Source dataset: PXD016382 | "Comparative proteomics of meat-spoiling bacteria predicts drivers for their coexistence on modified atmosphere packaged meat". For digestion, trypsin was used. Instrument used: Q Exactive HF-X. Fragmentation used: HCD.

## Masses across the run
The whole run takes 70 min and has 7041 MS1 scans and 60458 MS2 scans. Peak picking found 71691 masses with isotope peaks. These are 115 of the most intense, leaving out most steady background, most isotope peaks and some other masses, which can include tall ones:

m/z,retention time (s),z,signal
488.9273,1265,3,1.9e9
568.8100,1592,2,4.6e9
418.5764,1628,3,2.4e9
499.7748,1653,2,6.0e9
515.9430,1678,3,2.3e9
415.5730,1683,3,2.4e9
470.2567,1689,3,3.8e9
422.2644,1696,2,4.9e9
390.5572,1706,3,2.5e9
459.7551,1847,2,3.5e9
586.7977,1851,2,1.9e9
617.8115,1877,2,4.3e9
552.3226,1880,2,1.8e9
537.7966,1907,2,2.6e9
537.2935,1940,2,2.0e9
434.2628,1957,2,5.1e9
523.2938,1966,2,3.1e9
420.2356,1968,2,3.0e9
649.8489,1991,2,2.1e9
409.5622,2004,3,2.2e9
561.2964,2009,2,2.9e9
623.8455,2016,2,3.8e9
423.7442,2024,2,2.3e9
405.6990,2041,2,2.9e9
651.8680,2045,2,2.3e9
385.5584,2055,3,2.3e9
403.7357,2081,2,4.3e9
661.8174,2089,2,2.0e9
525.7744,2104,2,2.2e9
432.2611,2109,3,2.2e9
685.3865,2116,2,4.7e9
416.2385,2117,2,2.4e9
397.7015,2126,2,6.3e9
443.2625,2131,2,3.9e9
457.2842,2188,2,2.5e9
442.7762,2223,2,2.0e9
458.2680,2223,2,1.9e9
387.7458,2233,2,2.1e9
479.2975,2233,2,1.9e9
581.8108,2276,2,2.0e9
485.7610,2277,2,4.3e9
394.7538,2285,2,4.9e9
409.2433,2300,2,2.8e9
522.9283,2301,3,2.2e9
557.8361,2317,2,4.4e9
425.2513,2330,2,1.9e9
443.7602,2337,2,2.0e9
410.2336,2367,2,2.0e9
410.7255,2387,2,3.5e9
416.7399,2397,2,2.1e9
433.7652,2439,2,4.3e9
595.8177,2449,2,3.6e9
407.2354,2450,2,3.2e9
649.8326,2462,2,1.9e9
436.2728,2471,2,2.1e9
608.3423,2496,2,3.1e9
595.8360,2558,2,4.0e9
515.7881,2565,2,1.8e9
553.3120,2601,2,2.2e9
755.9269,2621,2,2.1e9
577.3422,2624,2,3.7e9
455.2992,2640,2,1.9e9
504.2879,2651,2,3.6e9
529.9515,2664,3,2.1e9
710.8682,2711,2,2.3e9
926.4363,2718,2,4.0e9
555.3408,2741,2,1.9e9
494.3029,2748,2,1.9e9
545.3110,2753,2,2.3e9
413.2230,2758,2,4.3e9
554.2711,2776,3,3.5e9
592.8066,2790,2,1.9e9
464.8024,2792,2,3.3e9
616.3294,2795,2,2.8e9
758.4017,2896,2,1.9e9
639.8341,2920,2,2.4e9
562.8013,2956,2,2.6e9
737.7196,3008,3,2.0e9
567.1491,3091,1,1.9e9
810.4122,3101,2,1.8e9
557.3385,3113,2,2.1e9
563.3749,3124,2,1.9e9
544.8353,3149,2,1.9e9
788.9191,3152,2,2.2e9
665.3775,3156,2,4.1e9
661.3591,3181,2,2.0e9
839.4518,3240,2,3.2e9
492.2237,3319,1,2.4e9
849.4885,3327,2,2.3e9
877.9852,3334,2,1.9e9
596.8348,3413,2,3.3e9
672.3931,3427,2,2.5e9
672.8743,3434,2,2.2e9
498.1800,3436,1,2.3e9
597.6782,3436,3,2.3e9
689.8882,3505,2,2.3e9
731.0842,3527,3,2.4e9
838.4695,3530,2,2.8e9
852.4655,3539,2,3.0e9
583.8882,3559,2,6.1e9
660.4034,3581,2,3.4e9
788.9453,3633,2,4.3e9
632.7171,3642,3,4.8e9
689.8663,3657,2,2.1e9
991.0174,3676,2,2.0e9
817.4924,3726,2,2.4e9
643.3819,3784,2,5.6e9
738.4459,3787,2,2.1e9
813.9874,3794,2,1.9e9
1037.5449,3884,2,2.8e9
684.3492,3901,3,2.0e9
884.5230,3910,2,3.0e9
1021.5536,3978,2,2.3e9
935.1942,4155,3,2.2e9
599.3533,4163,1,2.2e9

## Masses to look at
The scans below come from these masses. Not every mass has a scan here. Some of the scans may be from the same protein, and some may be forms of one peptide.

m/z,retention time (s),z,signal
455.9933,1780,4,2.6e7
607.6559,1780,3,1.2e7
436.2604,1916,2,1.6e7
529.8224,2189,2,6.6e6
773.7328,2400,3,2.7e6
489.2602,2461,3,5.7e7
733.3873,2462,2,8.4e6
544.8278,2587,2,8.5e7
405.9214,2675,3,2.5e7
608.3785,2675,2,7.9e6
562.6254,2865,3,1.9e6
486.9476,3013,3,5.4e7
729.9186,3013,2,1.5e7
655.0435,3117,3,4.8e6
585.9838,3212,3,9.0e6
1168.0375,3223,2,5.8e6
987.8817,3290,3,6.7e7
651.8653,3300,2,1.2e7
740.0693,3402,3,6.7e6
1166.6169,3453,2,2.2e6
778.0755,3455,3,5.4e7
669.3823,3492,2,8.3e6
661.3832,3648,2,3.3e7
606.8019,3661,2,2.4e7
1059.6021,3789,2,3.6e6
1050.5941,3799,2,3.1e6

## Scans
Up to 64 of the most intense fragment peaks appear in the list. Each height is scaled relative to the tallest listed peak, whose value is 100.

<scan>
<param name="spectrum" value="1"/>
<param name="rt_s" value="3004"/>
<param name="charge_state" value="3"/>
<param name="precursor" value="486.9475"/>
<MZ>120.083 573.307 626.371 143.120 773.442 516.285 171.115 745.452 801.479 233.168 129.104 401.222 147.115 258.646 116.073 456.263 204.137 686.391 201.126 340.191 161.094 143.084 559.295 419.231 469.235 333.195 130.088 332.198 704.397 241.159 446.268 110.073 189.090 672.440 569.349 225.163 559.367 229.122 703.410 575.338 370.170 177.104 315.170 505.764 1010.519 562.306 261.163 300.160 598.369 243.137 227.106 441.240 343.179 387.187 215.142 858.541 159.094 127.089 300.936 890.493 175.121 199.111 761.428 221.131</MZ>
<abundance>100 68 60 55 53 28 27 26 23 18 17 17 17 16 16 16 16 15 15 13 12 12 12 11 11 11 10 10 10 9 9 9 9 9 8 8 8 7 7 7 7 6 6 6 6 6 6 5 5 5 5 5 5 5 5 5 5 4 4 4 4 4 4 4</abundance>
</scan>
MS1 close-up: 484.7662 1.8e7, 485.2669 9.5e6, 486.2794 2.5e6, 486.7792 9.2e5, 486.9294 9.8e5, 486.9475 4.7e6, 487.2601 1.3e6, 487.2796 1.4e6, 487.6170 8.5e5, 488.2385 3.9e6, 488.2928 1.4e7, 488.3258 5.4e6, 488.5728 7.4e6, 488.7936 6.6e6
Fragment matches:
147.115  y1
204.137  y2
332.198  y4
419.231  y5
516.285  y6
258.646  y6(2+)
573.307  y7
686.391  y8
890.493  y10
343.179  b3
456.263  b4
569.349  b5
626.371  b6
773.442  b7
129.104  y1-H2O
130.088  y1-NH3
315.170  y4-NH3
401.222  y5-H2O
143.120  int LG-CO
171.115  int LG
215.142  int EI-CO
233.168  int FL-CO
243.137  int EI
261.163  int FL
300.160  int GEI
120.083  imm. F
Putative IDs: {"RGEILGFLGPSGAGK": 0.99}
Protein: ABC transporter ATP-binding protein (BTBSAS_90116, A0A1D2LPR8)

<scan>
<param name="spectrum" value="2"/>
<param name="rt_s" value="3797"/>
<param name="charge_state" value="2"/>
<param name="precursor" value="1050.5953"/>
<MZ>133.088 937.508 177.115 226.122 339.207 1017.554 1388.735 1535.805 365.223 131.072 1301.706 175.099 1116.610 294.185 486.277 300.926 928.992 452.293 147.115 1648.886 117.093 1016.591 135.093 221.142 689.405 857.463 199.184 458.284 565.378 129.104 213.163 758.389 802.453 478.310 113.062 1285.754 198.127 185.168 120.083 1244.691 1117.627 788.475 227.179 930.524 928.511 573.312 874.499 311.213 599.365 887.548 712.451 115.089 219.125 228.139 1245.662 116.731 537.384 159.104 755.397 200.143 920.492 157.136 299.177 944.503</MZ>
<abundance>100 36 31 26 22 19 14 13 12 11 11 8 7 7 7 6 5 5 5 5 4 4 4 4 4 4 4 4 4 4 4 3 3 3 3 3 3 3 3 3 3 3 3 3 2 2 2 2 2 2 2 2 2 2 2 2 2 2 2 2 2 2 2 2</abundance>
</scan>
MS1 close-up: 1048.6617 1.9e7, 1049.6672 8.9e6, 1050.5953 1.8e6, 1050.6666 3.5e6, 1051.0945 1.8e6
Fragment matches:
147.115  y1
294.185  y2
365.223  y3
478.310  y4
802.453  y8
930.524  y9
1017.554  y10
1116.610  y11
1244.691  y12
1301.706  y13
1388.735  y14
1535.805  y15
1648.886  y16
937.508  y18(2+)
227.179  b2
452.293  b4
565.378  b5
712.451  b6
129.104  y1-H2O
928.511  y18-H2O(2+)
928.992  y18-NH3(2+)
199.184  a2
537.384  a5
228.139  int GGL
339.207  int LPQ
486.277  int PQLF
573.312  int PQLFS
120.083  imm. F
Putative IDs: {"LLPQLFSGQVSQN[Ammonia-loss]GGLIAFK": 0.60, "LLPQLFSGQVSQ[Ammonia-loss]NGGLIAFK": 0.10}
Protein: Diacylglycerol kinase (CNY62_08705, A0A1D2LL47), if the peptide is right

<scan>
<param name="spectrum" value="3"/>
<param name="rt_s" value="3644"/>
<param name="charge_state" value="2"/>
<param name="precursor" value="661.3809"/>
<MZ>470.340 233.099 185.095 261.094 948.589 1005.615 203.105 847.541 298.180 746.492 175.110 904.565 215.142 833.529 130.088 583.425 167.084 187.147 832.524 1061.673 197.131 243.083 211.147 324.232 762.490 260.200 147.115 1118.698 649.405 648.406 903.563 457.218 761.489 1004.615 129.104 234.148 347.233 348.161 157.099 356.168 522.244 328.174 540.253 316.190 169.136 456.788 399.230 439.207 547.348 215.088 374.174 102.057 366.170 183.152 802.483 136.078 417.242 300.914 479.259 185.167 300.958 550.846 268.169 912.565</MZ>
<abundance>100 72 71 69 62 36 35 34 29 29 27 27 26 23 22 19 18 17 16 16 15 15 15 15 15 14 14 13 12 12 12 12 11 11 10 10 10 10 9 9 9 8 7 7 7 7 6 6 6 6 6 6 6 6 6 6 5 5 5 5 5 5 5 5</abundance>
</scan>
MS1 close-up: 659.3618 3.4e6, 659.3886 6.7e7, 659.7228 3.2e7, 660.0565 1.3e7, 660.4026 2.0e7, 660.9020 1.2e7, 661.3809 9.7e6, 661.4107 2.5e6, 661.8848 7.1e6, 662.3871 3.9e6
Fragment matches:
147.115  y1
260.200  y2
470.340  y4
583.425  y5
746.492  y6
847.541  y7
948.589  y8
1061.673  y9
261.094  b2
129.104  y1-H2O
130.088  y1-NH3
243.083  b2-H2O
356.168  b3-H2O
457.218  b4-H2O
102.057  a1
233.099  a2
183.152  int LP-CO
187.147  int IT-CO
197.131  int IT-H2O
211.147  int LP
215.142  int IT
324.232  int LPL
348.161  int TTY-H2O
366.170  int TTY
479.259  int ITTY
136.078  imm. Y
Putative IDs: {"EMITTYLPLLK": 0.90}
Protein: 2'3' and 3'5' cyclic nucleotide monophosphates phosphodiesterase involved in biofilm formation (pdeB, A0A1D2KHD5)
Probably mixed in: TTLTAAITTVLSK, 2+, precursor 660.40. Ions: b2 203.105, y2 234.148, b3 316.190, y3 347.233, b4 417.242, y6 648.406, y7 761.489, y8 832.524, y9 903.563, y10 1004.615

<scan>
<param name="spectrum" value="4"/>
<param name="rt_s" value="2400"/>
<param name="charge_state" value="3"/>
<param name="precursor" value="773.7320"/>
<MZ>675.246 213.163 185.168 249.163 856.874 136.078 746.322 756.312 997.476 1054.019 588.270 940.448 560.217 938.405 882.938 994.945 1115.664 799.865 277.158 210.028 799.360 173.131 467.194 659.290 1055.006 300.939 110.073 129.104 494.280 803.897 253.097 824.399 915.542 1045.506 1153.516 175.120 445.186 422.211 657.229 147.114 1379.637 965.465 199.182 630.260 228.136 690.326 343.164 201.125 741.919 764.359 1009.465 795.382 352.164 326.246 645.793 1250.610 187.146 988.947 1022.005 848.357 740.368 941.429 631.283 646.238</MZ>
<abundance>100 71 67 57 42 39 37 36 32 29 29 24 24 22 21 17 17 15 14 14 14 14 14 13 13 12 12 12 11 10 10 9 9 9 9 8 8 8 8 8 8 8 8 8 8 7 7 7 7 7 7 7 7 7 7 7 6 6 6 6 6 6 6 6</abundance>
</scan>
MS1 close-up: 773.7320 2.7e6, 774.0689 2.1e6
Fragment matches:
147.114  y1
422.211  y3
1009.465  y8
1250.610  y10
1379.637  y11
690.326  y11(2+)
803.897  y13(2+)
882.938  y15(2+)
940.448  y16(2+)
997.476  y17(2+)
1054.019  y18(2+)
213.163  b2
326.246  b3
129.104  y1-H2O
795.382  y13-NH3(2+)
965.465  y17-CH4SO(2+)
988.947  y17-NH3(2+)
1045.506  y18-NH3(2+)
824.399  b8-NH3
185.168  a2
343.164  int LND
Putative IDs: {"VLLNDGTQVELQNTKEDM[Oxidation]QK": 0.99}
Protein: ABC transporter ATP-binding protein (BTBSAS_90116, A0A1D2LPR8)

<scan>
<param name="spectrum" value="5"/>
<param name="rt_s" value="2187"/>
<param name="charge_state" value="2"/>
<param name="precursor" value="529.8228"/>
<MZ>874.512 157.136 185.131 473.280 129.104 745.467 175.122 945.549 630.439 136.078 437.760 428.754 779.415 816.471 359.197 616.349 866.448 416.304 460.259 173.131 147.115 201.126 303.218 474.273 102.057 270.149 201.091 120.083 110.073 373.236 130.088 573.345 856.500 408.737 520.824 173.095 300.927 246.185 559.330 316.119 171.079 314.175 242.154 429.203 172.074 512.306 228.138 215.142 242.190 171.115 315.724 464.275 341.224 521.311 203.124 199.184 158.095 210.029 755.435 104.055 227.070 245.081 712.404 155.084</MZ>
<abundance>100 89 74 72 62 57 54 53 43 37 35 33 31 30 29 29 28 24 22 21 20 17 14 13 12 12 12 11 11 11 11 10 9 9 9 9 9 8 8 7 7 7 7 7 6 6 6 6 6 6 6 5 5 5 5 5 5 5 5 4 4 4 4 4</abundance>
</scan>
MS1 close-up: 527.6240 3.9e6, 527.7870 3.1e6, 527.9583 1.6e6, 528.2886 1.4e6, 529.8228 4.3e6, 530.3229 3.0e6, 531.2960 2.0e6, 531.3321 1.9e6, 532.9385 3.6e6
Fragment matches:
175.122  y1
303.218  y2
416.304  y3
630.439  y5
315.724  y5(2+)
745.467  y6
373.236  y6(2+)
874.512  y7
437.760  y7(2+)
945.549  y8
473.280  y8(2+)
185.131  b2
314.175  b3
429.203  b4
158.095  y1-NH3
856.500  y7-H2O
428.754  y7-H2O(2+)
464.275  y8-H2O(2+)
157.136  a2
521.311  precursor-NH3(2+)
173.095  int AE-CO
201.091  int AE
215.142  int TL
227.070  int ED-H2O
242.190  int LK
245.081  int ED
316.119  int AED
102.057  imm. E
Putative IDs: {"LAEDTLLKR": 0.99}
Protein: Diacylglycerol kinase (CNY62_08705, A0A1D2LL47)

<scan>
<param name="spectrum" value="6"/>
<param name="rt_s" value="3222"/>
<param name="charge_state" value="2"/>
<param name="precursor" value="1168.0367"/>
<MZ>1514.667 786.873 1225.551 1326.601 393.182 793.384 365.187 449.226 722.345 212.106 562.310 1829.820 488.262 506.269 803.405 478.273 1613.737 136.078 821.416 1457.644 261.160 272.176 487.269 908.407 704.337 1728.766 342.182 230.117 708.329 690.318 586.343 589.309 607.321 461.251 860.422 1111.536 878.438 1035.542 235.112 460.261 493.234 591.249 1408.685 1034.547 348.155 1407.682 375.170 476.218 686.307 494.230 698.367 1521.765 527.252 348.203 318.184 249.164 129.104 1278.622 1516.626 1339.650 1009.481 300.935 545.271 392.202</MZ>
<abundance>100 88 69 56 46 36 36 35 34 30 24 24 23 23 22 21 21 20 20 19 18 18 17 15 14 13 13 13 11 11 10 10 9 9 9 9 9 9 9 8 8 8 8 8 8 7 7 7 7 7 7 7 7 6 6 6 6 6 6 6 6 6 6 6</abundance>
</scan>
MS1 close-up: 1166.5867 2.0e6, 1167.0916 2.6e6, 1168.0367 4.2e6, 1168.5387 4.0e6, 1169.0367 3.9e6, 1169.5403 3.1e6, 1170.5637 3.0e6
Fragment matches:
261.160  y2
392.202  y3
449.226  y4
562.310  y5
793.384  y7
908.407  y8
1225.551  y11
1326.601  y12
1457.644  y13
1514.667  y14
1728.766  y16
1829.820  y17
230.117  b3
393.182  b4
506.269  b5
607.321  b6
722.345  b7
821.416  b8
878.438  b9
1009.481  b10
1613.737  b16
129.104  y1-H2O
212.106  b3-H2O
375.170  b4-H2O
488.262  b5-H2O
589.309  b6-H2O
704.337  b7-H2O
803.405  b8-H2O
860.422  b9-H2O
365.187  a4
478.273  a5
235.112  int AY
493.234  int YITD
136.078  imm. Y
Putative IDs: {"GTAYITDVGMTGPYDAC[Carbamidomethyl]LGMNK": 0.99}
Protein: 2'3' and 3'5' cyclic nucleotide monophosphates phosphodiesterase involved in biofilm formation (pdeB, A0A1D2KHD5)

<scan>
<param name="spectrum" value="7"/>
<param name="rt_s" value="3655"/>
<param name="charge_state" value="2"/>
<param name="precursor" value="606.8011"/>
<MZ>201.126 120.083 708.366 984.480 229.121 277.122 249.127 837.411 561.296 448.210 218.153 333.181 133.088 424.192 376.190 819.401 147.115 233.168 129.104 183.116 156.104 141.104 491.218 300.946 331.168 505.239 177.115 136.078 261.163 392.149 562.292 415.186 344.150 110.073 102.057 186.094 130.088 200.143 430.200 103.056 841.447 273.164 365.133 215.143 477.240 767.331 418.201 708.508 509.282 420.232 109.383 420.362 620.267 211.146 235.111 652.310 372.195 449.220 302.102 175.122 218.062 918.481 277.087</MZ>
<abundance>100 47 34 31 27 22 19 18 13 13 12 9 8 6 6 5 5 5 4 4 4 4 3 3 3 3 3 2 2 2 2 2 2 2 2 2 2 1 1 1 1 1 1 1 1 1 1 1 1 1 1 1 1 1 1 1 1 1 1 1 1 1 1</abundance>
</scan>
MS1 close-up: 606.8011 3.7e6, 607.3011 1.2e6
Fragment matches:
147.115  y1
218.153  y2
333.181  y3
448.210  y4
561.296  y5
708.366  y6
837.411  y7
984.480  y8
229.121  b2
376.190  b3
505.239  b4
652.310  b5
129.104  y1-H2O
130.088  y1-NH3
200.143  y2-H2O
430.200  y4-H2O
819.401  y7-H2O
201.126  a2
477.240  a4
233.168  int IF-CO
249.127  int FE-CO
261.163  int IF
277.122  int FE
302.102  int DDA
344.150  int IDD
415.186  int IDDA
424.192  int FEF
491.218  int FIDD
102.057  imm. E
120.083  imm. F
Putative IDs: {"DIFEFIDDAK": 0.99}
Protein: 2'3' and 3'5' cyclic nucleotide monophosphates phosphodiesterase involved in biofilm formation (pdeB, A0A1D2KHD5)

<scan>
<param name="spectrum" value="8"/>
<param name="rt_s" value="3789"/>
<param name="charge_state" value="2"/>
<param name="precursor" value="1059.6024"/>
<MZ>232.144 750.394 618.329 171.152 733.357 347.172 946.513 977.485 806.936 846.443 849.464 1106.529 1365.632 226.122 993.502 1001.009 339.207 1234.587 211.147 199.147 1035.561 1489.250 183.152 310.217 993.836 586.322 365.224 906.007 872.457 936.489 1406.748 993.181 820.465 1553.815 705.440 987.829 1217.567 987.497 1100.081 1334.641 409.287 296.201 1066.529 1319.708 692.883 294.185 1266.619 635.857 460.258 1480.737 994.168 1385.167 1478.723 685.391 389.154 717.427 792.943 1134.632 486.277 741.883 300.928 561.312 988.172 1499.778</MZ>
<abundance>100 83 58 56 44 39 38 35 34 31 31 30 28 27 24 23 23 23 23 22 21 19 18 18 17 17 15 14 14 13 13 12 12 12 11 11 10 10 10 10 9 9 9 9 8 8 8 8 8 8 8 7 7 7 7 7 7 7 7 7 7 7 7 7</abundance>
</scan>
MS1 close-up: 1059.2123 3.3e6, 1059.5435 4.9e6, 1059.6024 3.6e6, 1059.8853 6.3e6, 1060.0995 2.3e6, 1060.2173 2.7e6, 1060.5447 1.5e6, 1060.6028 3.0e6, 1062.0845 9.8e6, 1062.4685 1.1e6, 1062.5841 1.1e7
Fragment matches:
294.185  y2
365.224  y3
705.440  y7
820.465  y8
1035.561  y10
1134.632  y11
1319.708  y13
1406.748  y14
1553.815  y15
946.513  y18(2+)
Putative IDs: {"LLPQLFSGQVSQN[Deamidated]GGLIAFK": 0.90}
Protein: Diacylglycerol kinase (CNY62_08705, A0A1D2LL47)

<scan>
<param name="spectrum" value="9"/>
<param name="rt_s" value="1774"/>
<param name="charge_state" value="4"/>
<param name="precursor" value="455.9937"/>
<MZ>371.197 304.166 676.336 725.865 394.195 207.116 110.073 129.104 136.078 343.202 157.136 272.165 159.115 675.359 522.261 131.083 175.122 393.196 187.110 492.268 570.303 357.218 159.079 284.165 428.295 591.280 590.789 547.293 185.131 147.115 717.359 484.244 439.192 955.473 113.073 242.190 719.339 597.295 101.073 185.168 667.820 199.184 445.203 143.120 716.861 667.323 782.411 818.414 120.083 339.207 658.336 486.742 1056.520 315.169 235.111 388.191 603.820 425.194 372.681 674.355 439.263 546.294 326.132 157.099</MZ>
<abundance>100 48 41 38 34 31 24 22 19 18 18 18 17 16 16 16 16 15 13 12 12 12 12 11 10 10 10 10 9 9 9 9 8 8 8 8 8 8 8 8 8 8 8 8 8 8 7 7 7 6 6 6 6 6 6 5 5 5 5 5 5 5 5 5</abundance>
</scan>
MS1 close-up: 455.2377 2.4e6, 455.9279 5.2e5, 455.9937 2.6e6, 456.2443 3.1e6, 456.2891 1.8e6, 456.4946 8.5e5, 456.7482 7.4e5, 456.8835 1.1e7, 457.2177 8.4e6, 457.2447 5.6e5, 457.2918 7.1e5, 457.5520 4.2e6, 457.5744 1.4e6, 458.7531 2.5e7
Fragment matches:
175.122  y1
304.166  y2
591.280  y5
719.339  y6
818.414  y7
955.473  y8
1056.520  y9
597.295  y10(2+)
676.336  y12(2+)
725.865  y13(2+)
484.244  y13(3+)
782.411  y14(2+)
187.110  b2
667.323  y12-H2O(2+)
667.820  y12-NH3(2+)
716.861  y13-H2O(2+)
717.359  y13-NH3(2+)
159.115  a2
272.165  int SAI
101.073  imm. Q
110.073  imm. H
Putative IDs: {"VSAIVGTHTHVQTADER": 0.99}
Protein: 2'3' and 3'5' cyclic nucleotide monophosphates phosphodiesterase involved in biofilm formation (pdeB, A0A1D2KHD5)

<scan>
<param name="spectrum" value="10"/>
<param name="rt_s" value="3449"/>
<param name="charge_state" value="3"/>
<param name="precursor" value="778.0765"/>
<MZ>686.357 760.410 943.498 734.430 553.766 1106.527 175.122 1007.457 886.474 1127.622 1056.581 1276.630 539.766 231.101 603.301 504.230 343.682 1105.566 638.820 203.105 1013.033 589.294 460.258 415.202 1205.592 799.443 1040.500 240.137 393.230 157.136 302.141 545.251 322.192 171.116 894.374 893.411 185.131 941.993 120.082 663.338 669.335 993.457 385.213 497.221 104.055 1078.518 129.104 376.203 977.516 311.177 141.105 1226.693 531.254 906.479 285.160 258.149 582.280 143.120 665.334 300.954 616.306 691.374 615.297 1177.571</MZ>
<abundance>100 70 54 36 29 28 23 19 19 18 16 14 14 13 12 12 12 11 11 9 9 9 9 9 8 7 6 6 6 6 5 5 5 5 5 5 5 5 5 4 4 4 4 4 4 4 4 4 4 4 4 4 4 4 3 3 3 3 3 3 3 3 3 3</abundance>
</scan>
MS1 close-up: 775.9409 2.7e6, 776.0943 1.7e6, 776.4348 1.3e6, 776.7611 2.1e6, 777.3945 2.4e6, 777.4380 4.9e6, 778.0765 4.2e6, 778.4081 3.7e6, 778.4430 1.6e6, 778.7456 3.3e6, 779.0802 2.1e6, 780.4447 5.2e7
Fragment matches:
175.122  y1
460.258  y4
686.357  y6
343.682  y6(2+)
799.443  y7
886.474  y8
943.498  y9
1056.581  y10
1127.622  y11
1226.693  y12
615.297  b5
893.411  b7
1007.457  b8
504.230  b8(2+)
1106.527  b9
553.766  b9(2+)
1205.592  b10
603.301  b10(2+)
1276.630  b11
638.820  b11(2+)
669.335  y6-NH3
545.251  b9-NH3(2+)
1013.033  b19-H2O(2+)
143.120  int VA-CO
157.136  int AI-CO
171.116  int VA
185.131  int AI
240.137  int IGS-H2O
258.149  int IGS
104.055  imm. M
120.082  imm. F
Putative IDs: {"INSHYFMNVVAIGSIPEAVDR": 0.99}
Protein: Diacylglycerol kinase (CNY62_08705, A0A1D2LL47)

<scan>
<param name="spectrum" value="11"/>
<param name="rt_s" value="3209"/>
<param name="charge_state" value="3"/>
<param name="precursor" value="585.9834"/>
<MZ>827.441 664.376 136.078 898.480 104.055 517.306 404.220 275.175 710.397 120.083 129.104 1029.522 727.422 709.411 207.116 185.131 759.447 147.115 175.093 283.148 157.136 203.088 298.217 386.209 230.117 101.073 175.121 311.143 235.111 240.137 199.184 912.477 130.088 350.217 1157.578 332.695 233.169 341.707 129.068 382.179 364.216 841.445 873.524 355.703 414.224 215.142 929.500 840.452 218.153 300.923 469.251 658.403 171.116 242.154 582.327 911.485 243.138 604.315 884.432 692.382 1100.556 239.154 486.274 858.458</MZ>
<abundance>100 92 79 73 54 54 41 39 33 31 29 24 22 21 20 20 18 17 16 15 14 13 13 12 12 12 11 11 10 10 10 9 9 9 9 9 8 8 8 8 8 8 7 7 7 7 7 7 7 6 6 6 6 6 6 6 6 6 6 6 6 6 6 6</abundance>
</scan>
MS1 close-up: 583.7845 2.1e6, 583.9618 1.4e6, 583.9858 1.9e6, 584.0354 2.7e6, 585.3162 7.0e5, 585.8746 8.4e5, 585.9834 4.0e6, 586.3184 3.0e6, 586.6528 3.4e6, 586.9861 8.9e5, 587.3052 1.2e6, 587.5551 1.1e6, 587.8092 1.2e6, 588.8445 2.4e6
Fragment matches:
147.115  y1
218.153  y2
275.175  y3
404.220  y4
517.306  y5
664.376  y6
332.695  y6(2+)
827.441  y7
414.224  y7(2+)
898.480  y8
1029.522  y9
1100.556  y10
1157.578  y11
486.274  b4
727.422  b7
364.216  b7(2+)
858.458  b8
929.500  b9
129.104  y1-H2O
130.088  y1-NH3
386.209  y4-H2O
239.154  b2-H2O
240.137  b2-NH3
469.251  b4-NH3
709.411  b7-H2O
710.397  b7-NH3
355.703  b7-NH3(2+)
840.452  b8-H2O
911.485  b9-H2O
912.477  b9-NH3
101.073  a1
129.068  int GA
171.116  int LG
175.093  int AM-CO
203.088  int AM
207.116  int AY-CO
215.142  int IE-CO
230.117  int TQ
235.111  int AY
242.154  int QL
243.138  int IE
283.148  int YF-CO
311.143  int YF
382.179  int AYF
104.055  imm. M
120.083  imm. F
136.078  imm. Y
Putative IDs: {"QKTQLGAMAYFIEGAK": 0.99}
Protein: Diacylglycerol kinase (CNY62_08705, A0A1D2LL47)

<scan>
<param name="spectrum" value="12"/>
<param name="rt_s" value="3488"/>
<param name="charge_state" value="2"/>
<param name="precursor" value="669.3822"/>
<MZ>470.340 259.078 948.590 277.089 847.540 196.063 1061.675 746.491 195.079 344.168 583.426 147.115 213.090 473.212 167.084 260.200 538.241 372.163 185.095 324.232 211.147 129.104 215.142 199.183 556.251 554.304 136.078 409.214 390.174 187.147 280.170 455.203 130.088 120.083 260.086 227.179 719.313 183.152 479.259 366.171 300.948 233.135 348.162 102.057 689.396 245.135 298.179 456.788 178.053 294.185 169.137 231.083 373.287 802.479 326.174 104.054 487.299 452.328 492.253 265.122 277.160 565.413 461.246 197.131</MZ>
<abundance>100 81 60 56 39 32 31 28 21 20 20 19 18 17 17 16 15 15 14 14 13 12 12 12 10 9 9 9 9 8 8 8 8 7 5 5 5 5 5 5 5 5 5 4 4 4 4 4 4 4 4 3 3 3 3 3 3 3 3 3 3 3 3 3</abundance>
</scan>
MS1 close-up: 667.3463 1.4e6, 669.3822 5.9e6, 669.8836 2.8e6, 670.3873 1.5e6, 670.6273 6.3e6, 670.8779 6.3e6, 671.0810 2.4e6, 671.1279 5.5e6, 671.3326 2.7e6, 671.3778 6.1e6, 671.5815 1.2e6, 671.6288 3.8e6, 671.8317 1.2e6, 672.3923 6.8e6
Compared with scan 3, the neutral mass is about 16.00 Da heavier. Recurring here: scan 3's y1, y2, y4, y5, y6, y7, y8 and y9. Shifted by that mass: scan 3's b2 to 277.089.
Fragment matches:
147.115  y1
260.200  y2
373.287  y3
470.340  y4
583.426  y5
746.491  y6
847.540  y7
948.590  y8
1061.675  y9
277.089  b2
390.174  b3
129.104  y1-H2O
130.088  y1-NH3
452.328  y4-H2O
213.090  b2-CH4SO
259.078  b2-H2O
326.174  b3-CH4SO
372.163  b3-H2O
473.212  b4-H2O
102.057  a1
183.152  int LP-CO
187.147  int IT-CO
197.131  int IT-H2O
199.183  int LL-CO
211.147  int LP
215.142  int IT
227.179  int LL
265.122  int TY
277.160  int YL
324.232  int LPL
348.162  int TTY-H2O
366.171  int TTY
479.259  int ITTY
487.299  int YLPL
104.054  imm. M
136.078  imm. Y
Putative IDs: {"EM[Oxidation]ITTYLPLLK": 0.99}
Protein: 2'3' and 3'5' cyclic nucleotide monophosphates phosphodiesterase involved in biofilm formation (pdeB, A0A1D2KHD5)

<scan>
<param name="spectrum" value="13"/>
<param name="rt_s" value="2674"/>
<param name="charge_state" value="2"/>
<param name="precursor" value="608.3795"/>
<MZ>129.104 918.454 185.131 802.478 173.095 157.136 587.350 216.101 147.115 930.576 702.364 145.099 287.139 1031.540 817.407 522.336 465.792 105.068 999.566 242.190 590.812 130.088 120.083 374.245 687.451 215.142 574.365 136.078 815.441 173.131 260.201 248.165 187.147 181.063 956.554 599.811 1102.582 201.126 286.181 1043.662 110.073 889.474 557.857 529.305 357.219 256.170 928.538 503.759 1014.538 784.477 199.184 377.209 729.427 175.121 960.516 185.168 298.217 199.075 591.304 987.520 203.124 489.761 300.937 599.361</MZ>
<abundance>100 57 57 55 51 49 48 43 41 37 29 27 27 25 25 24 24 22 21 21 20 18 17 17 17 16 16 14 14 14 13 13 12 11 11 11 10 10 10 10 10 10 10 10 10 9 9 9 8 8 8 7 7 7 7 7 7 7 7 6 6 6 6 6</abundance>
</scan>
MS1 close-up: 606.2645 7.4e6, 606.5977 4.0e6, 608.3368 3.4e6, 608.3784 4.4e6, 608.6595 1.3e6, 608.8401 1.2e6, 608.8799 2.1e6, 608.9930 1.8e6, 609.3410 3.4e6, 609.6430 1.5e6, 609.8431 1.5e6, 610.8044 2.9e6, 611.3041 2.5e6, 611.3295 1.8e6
Fragment matches:
147.115  y1
260.201  y2
374.245  y3
574.365  y5
687.451  y6
802.478  y7
930.576  y8
465.792  y8(2+)
1043.662  y9
522.336  y9(2+)
557.857  y10(2+)
173.095  b2
286.181  b3
529.305  b5
729.427  b7
956.554  b9
129.104  y1-H2O
130.088  y1-NH3
242.190  y2-H2O
357.219  y3-NH3
145.099  a2
Putative IDs: {"TALKDISINIK": 0.99}
Protein: ABC transporter ATP-binding protein (BTBSAS_90116, A0A1D2LPR8)
Probably mixed in: LAITDDPIETK, 2+, precursor 608.34. Ions: b2 185.131, y2 248.165, b3 298.217, y3 377.209, y5 587.350, y7 817.407, y8 918.454, y9 1031.540, y10 1102.582

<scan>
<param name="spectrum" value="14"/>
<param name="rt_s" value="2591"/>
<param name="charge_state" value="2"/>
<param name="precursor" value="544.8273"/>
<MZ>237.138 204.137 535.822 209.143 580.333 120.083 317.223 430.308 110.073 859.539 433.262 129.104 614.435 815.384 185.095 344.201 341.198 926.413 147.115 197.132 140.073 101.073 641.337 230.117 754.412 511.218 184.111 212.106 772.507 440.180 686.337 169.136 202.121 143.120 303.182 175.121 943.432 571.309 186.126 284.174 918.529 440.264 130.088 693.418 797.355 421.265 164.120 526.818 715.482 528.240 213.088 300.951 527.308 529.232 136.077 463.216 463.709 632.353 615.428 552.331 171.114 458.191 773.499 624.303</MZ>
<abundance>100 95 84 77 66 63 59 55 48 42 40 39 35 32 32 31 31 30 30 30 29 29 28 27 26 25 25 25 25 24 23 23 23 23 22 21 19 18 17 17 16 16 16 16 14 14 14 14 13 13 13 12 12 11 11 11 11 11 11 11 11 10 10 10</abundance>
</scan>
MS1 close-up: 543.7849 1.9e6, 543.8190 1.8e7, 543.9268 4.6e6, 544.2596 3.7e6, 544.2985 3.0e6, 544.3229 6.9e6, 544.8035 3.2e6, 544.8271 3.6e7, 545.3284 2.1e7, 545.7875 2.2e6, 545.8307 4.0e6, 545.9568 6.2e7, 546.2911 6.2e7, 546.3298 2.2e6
Fragment matches:
147.115  y1
204.137  y2
317.223  y3
430.308  y4
614.435  y6
715.482  y7
772.507  y8
859.539  y9
230.117  b2
129.104  y1-H2O
130.088  y1-NH3
186.126  y2-H2O
421.265  y9-H2O(2+)
212.106  b2-H2O
213.088  b2-NH3
458.191  b5-NH3
529.232  b6-NH3
641.337  b7-H2O
101.073  a1
202.121  a2
535.822  precursor-H2O(2+)
Putative IDs: {"QTSGTAILLGK": 0.99}
Protein: ABC transporter ATP-binding protein (BTBSAS_90116, A0A1D2LPR8)

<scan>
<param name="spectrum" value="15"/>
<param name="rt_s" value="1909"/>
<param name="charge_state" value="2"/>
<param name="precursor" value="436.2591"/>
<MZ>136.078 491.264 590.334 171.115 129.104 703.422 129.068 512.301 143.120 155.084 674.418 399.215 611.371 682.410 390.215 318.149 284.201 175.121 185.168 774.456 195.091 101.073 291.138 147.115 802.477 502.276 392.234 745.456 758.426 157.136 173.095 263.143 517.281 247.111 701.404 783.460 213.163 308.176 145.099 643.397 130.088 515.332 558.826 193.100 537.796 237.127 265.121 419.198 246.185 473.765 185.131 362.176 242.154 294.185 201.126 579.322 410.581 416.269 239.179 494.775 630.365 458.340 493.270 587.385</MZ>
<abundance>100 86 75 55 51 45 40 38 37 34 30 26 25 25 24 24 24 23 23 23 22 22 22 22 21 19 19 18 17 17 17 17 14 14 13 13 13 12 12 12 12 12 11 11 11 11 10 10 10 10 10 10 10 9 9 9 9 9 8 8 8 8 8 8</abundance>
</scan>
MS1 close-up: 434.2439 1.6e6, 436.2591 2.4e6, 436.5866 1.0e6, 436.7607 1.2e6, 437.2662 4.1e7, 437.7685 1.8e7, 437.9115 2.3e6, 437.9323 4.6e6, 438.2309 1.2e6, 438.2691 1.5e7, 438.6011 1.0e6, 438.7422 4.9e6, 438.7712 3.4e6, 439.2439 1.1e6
Fragment matches:
175.121  y1
416.269  y3
515.332  y4
643.397  y5
758.426  y6
201.126  a2
101.073  imm. Q
Putative IDs: {"IDQVLQR": 0.90}
Protein: ABC transporter ATP-binding protein (BTBSAS_90116, A0A1D2LPR8)

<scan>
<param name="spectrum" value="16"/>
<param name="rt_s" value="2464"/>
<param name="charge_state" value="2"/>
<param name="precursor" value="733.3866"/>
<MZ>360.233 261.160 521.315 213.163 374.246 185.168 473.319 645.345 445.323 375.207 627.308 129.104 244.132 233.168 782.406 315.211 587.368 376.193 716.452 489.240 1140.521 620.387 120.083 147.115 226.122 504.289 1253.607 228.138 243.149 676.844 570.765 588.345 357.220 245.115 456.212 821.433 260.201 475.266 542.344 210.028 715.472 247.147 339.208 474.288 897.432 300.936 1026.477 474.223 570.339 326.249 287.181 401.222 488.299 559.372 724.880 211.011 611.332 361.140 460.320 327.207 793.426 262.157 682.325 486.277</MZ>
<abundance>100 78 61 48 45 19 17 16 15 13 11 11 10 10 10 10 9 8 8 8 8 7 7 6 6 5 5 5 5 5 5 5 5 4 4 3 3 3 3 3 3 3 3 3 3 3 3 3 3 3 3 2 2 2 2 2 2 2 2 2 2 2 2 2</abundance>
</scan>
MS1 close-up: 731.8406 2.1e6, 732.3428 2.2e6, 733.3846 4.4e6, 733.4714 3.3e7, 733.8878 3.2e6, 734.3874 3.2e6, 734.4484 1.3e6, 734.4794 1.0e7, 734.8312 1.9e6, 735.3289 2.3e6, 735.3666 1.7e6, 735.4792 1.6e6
Fragment matches:
245.115  y2
401.222  y3
645.345  y5
782.406  y6
897.432  y7
1026.477  y8
1140.521  y9
570.765  y9(2+)
1253.607  y10
627.308  y10(2+)
676.844  y11(2+)
213.163  b2
326.249  b3
821.433  b7
611.332  b10(2+)
185.168  a2
793.426  a7
327.207  int VIN
120.083  imm. F
Putative IDs: {"IVINEDHPFRPE": 0.99}
Protein: 2'3' and 3'5' cyclic nucleotide monophosphates phosphodiesterase involved in biofilm formation (pdeB, A0A1D2KHD5)

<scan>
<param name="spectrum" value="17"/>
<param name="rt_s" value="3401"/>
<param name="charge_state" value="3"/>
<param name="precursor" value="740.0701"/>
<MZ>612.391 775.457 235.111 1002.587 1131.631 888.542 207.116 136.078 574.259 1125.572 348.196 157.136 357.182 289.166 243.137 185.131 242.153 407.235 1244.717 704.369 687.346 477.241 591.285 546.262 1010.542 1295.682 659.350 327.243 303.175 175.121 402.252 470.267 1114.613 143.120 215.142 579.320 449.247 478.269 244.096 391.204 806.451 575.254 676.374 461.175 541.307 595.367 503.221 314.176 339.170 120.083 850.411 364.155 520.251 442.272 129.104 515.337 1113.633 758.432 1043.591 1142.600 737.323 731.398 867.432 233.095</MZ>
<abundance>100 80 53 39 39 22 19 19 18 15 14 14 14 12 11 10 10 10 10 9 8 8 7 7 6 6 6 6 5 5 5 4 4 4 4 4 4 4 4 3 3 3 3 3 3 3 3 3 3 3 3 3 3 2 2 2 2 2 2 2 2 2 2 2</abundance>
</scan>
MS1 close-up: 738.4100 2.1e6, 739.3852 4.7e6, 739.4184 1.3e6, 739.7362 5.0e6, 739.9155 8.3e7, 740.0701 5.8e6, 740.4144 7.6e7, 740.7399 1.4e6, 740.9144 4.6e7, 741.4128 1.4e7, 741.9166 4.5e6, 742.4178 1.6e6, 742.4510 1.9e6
Fragment matches:
215.142  y4(2+)
1043.591  y10
314.176  y6-H2O(2+)
120.083  imm. F
Putative IDs: {"LC[Carbamidomethyl]DNVALLFQGEIVESGKPK at M+1": 0.35, "TERGQVVGFSGRALNANNSIK": 0.25}
Protein: ABC transporter ATP-binding protein (BTBSAS_90116, A0A1D2LPR8), if the peptide is right

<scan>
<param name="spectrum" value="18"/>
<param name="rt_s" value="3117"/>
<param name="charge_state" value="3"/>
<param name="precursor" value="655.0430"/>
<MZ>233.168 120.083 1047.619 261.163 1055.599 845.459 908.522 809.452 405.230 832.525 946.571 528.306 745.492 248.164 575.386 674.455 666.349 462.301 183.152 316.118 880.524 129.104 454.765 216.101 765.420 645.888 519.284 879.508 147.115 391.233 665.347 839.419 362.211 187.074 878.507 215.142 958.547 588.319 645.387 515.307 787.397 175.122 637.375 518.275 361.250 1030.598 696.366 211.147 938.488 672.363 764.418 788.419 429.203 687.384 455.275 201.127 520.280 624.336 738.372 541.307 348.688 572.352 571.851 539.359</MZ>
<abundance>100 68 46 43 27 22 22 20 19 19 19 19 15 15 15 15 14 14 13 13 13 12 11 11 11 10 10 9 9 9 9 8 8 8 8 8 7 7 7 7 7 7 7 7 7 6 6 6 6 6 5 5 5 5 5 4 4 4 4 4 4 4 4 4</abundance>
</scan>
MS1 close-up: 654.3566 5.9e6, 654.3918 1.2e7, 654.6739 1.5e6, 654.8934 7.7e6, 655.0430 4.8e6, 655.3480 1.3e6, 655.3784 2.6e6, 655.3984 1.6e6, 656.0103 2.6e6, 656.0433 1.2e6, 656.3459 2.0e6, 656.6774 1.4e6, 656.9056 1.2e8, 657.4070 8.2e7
Fragment matches:
175.122  y1
588.319  y5
687.384  y6
845.459  y8
958.547  y9
1055.599  y10
528.306  y10(2+)
696.366  b6
348.688  b6(2+)
809.452  b7
405.230  b7(2+)
908.522  b8
454.765  b8(2+)
880.524  a8
120.083  imm. F
Putative IDs: {"HRPTFGLVPLGTVNDLAR": 0.99}
Protein: Diacylglycerol kinase (CNY62_08705, A0A1D2LL47)
Probably mixed in: FLTNSAVLTITK, 2+, precursor 654.40. Ions: y1 147.115, y2 248.164, b2 261.163, y3 361.250, b3 362.211, y4 462.301, y5 575.386, y6 674.455, y7 745.492, y8 832.525, y9 946.571, y10 1047.619

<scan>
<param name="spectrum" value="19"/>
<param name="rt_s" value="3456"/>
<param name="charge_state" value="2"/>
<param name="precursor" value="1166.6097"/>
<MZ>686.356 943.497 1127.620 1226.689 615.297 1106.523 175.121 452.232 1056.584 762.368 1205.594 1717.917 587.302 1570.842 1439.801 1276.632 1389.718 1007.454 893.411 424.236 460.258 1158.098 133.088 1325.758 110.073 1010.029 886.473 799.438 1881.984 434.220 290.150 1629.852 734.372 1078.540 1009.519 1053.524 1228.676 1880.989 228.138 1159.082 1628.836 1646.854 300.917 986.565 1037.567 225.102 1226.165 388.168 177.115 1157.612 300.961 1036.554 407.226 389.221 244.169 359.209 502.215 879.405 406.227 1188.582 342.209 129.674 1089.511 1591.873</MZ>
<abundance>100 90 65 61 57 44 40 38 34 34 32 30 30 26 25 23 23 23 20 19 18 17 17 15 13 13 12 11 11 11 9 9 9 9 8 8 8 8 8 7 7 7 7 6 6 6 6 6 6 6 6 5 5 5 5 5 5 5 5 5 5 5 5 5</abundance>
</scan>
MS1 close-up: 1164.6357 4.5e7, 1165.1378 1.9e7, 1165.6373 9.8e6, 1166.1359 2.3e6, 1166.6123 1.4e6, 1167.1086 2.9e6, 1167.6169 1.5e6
Same neutral mass as scan 10, in a different charge state and at about the same time. Recurring here: that scan's y4, y6, y7, y8, y9, y10, y11 and y12.
Fragment matches:
175.121  y1
290.150  y2
389.221  y3
460.258  y4
686.356  y6
799.438  y7
886.473  y8
943.497  y9
1056.584  y10
1127.620  y11
1226.689  y12
1325.758  y13
1439.801  y14
1570.842  y15
1717.917  y16
1880.989  y17
1009.519  y18(2+)
228.138  b2
452.232  b4
615.297  b5
762.368  b6
893.411  b7
1007.454  b8
1106.523  b9
1205.594  b10
1276.632  b11
1389.718  b12
1646.854  b15
434.220  b4-H2O
1628.836  b15-H2O
424.236  a4
587.302  a5
734.372  a6
1157.612  precursor-H2O(2+)
1158.098  precursor-NH3(2+)
225.102  int SH
388.168  int SHY
502.215  int NSHY
110.073  imm. H
1010.029  y18(2+) iso1
1629.852  b15-H2O iso1
1881.984  y17 iso1
Putative IDs: {"INSHYFMNVVAIGSIPEAVDR": 0.99}
Protein: Diacylglycerol kinase (CNY62_08705, A0A1D2LL47)

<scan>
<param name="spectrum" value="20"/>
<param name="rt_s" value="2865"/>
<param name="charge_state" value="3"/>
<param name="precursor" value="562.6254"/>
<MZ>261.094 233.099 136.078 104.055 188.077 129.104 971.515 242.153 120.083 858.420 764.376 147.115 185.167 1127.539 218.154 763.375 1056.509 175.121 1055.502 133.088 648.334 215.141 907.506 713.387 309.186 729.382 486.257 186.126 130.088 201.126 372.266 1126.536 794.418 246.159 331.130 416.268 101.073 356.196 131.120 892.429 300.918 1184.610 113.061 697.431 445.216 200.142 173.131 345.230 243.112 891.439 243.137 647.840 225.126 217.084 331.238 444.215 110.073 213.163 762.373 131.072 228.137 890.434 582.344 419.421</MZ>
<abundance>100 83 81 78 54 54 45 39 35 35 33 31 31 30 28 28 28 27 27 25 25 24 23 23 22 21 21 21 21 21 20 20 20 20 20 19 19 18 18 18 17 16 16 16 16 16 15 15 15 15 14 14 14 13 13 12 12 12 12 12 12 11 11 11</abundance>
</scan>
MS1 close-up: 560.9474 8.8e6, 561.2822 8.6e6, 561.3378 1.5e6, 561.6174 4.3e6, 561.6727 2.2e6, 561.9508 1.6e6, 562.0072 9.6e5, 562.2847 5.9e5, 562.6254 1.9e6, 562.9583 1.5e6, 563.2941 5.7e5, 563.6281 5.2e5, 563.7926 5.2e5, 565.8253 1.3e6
Fragment matches:
147.115  y1
218.154  y2
331.238  y3
582.344  y5
729.382  y6
858.420  y7
971.515  y8
486.257  y8(2+)
1184.610  y10
713.387  y12(2+)
261.094  b2
129.104  y1-H2O
130.088  y1-NH3
200.142  y2-H2O
201.126  y2-NH3
907.506  y8-CH4SO
647.840  y11-H2O(2+)
648.334  y11-NH3(2+)
233.099  a2
356.196  int LQN
101.073  imm. Q
104.055  imm. M
110.073  imm. H
Putative IDs: {"MELQNVLEM[Oxidation]NHIAK": 0.99}
Protein: ABC transporter ATP-binding protein (BTBSAS_90116, A0A1D2LPR8)

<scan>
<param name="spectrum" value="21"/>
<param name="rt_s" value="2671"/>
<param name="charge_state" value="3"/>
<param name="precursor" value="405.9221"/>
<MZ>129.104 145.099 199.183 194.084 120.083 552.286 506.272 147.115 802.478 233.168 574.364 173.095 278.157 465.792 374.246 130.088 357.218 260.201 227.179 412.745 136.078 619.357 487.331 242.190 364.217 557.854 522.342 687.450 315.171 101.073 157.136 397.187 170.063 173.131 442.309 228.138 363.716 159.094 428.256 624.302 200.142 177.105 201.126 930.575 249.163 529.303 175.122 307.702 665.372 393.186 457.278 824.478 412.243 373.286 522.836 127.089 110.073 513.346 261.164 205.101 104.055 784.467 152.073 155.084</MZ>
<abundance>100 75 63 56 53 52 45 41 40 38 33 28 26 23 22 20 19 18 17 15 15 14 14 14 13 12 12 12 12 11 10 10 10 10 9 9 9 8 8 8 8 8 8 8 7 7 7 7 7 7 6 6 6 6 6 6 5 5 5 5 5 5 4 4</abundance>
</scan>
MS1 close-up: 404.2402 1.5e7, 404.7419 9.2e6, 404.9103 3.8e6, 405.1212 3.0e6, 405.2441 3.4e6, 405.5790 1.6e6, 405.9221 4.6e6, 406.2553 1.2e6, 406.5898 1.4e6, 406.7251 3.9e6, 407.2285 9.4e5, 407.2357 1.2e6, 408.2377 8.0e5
The same neutral mass as scan 13, in a different charge state and at about the same time. The peaks in common include scan 13's y2, y3, y5, y6, y7, y8, y8(2+) and y10(2+).
Fragment matches:
147.115  y1
260.201  y2
374.246  y3
487.331  y4
574.364  y5
687.450  y6
802.478  y7
930.575  y8
465.792  y8(2+)
557.854  y10(2+)
173.095  b2
529.303  b5
129.104  y1-H2O
130.088  y1-NH3
242.190  y2-H2O
357.218  y3-NH3
784.467  y7-H2O
457.278  y8-NH3(2+)
155.084  b2-H2O
145.099  a2
315.171  int SIN
428.256  int ALKD
Putative IDs: {"TALKDISINIK": 0.99}
Protein: ABC transporter ATP-binding protein (BTBSAS_90116, A0A1D2LPR8)

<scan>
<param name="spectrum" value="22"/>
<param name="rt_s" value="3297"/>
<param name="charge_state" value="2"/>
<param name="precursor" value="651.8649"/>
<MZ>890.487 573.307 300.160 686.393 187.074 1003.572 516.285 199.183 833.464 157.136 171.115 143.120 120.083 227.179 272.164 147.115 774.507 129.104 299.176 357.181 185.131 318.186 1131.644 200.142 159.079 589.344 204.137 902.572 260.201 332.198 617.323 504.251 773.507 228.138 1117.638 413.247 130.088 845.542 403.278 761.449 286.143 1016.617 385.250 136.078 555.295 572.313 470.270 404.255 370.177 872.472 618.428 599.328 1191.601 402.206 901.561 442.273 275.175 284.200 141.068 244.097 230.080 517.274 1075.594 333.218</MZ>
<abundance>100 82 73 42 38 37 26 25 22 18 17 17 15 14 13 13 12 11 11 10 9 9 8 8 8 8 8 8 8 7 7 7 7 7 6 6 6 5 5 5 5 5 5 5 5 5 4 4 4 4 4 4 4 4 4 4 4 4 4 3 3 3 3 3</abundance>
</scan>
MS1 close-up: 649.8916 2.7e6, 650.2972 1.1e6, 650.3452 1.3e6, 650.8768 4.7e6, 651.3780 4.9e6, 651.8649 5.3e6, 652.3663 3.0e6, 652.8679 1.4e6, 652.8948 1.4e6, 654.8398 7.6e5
Against scan 1, the neutral mass is about 156.11 Da lighter. Shared peaks include scan 1's y1, y2, y4, y6, y7, y8 and y10. Moved by the same mass: that scan's b3 to 187.074 (b2 here), b4 to 300.160 (b3 here), b5 to 413.247 (b4 here), b6 to 470.270 (b5 here).
Fragment matches:
147.115  y1
204.137  y2
275.175  y3
332.198  y4
516.285  y6
573.307  y7
686.393  y8
833.464  y9
890.487  y10
1003.572  y11
187.074  b2
300.160  b3
413.247  b4
470.270  b5
129.104  y1-H2O
130.088  y1-NH3
402.206  y5-NH3
555.295  y7-H2O
872.472  y10-H2O
599.328  b6-H2O
159.079  a2
272.164  a3
385.250  a4
442.273  a5
143.120  int LG-CO
171.115  int LG
199.183  int IL-CO
227.179  int IL
284.200  int ILG
318.186  int LGF
370.177  int PSGAG
120.083  imm. F
Putative IDs: {"GEILGFLGPSGAGK": 0.99}
Protein: ABC transporter ATP-binding protein (BTBSAS_90116, A0A1D2LPR8)

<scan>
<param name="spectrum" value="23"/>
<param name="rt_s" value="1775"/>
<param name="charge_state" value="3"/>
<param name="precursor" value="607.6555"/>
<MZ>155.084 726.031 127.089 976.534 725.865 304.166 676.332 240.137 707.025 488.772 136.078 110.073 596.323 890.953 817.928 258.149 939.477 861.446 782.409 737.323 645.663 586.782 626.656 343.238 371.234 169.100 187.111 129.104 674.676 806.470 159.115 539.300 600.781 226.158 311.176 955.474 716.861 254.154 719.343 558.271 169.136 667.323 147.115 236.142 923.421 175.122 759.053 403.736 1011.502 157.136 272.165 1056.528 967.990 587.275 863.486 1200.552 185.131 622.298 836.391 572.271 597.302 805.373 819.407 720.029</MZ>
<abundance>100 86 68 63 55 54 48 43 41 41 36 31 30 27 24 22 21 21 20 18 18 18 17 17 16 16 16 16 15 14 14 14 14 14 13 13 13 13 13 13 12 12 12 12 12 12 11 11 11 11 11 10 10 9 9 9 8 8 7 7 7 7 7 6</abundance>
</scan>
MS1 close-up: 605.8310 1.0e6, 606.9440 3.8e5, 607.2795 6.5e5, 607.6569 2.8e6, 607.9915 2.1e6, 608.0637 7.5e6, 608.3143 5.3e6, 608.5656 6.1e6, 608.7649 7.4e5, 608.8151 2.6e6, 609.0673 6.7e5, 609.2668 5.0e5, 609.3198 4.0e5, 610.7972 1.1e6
The same neutral mass as scan 9, at another charge and at about the same time. Shared peaks include scan 9's y1, y2, y6, y8, y9, y12(2+), y13(2+) and y14(2+).
Fragment matches:
175.122  y1
304.166  y2
719.343  y6
955.474  y8
1056.528  y9
676.332  y12(2+)
725.865  y13(2+)
782.409  y14(2+)
817.928  y15(2+)
861.446  y16(2+)
187.111  b2
258.149  b3
371.234  b4
667.323  y12-H2O(2+)
716.861  y13-H2O(2+)
169.100  b2-H2O
240.137  b3-H2O
159.115  a2
343.238  a4
254.154  int SAI-H2O
272.165  int SAI
110.073  imm. H
Putative IDs: {"VSAIVGTHTHVQTADER": 0.99}
Protein: 2'3' and 3'5' cyclic nucleotide monophosphates phosphodiesterase involved in biofilm formation (pdeB, A0A1D2KHD5)

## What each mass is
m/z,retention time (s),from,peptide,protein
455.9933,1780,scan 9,VSAIVGTHTHVQTADER,pdeB
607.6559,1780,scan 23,VSAIVGTHTHVQTADER,pdeB
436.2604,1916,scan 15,IDQVLQR,ABC transporter ATP-binding protein (A0A1D2LPR8)
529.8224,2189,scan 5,LAEDTLLKR,Diacylglycerol kinase (A0A1D2LL47)
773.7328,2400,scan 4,VLLNDGTQVELQNTKEDM[Oxidation]QK,ABC transporter ATP-binding protein (A0A1D2LPR8)
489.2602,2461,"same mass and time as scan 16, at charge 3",IVINEDHPFRPE,pdeB
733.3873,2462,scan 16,IVINEDHPFRPE,pdeB
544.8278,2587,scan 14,QTSGTAILLGK,ABC transporter ATP-binding protein (A0A1D2LPR8)
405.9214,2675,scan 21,TALKDISINIK,ABC transporter ATP-binding protein (A0A1D2LPR8)
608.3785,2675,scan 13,TALKDISINIK,ABC transporter ATP-binding protein (A0A1D2LPR8)
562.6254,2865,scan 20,MELQNVLEM[Oxidation]NHIAK,ABC transporter ATP-binding protein (A0A1D2LPR8)
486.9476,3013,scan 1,RGEILGFLGPSGAGK,ABC transporter ATP-binding protein (A0A1D2LPR8)
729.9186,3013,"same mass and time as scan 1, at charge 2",RGEILGFLGPSGAGK,ABC transporter ATP-binding protein (A0A1D2LPR8)
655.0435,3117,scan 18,HRPTFGLVPLGTVNDLAR,Diacylglycerol kinase (A0A1D2LL47)
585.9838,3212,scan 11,QKTQLGAMAYFIEGAK,Diacylglycerol kinase (A0A1D2LL47)
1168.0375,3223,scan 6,GTAYITDVGMTGPYDAC[Carbamidomethyl]LGMNK,pdeB
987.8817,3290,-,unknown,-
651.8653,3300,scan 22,GEILGFLGPSGAGK,ABC transporter ATP-binding protein (A0A1D2LPR8)
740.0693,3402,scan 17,LC[Carbamidomethyl]DNVALLFQGEIVESGKPK at M+1 (only a guess),"ABC transporter ATP-binding protein (A0A1D2LPR8), if the peptide is right"
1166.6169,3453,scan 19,INSHYFMNVVAIGSIPEAVDR,Diacylglycerol kinase (A0A1D2LL47)
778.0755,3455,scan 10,INSHYFMNVVAIGSIPEAVDR,Diacylglycerol kinase (A0A1D2LL47)
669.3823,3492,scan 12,EM[Oxidation]ITTYLPLLK,pdeB
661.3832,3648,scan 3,EMITTYLPLLK,pdeB
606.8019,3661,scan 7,DIFEFIDDAK,pdeB
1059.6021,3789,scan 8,LLPQLFSGQVSQN[Deamidated]GGLIAFK,Diacylglycerol kinase (A0A1D2LL47)
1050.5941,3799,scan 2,LLPQLFSGQVSQN[Ammonia-loss]GGLIAFK (uncertain),"Diacylglycerol kinase (A0A1D2LL47), if the peptide is right"

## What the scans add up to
- Scans 1, 4, 13, 14, 15, 20, 21 and 22: 7 peptides of ABC transporter ATP-binding protein (BTBSAS_90116, A0A1D2LPR8). These scans cover residues 1-14, 20-45, 58-68, 114-120 and 232-251 of its 284 residues. Scan 17 may belong here too.
- Scans 3, 6, 7, 9, 12, 16 and 23: 5 peptides of 2'3' and 3'5' cyclic nucleotide monophosphates phosphodiesterase involved in biofilm formation (pdeB, A0A1D2KHD5). These scans cover residues 16-26, 74-83, 168-184, 189-210 and 255-266 of its 266 residues.
- Scans 5, 8, 10, 11, 18 and 19: 5 peptides of Diacylglycerol kinase (CNY62_08705, A0A1D2LL47). These scans cover residues 24-32, 83-100, 128-148, 153-168 and 235-254 of its 298 residues. Scan 2 may belong here too.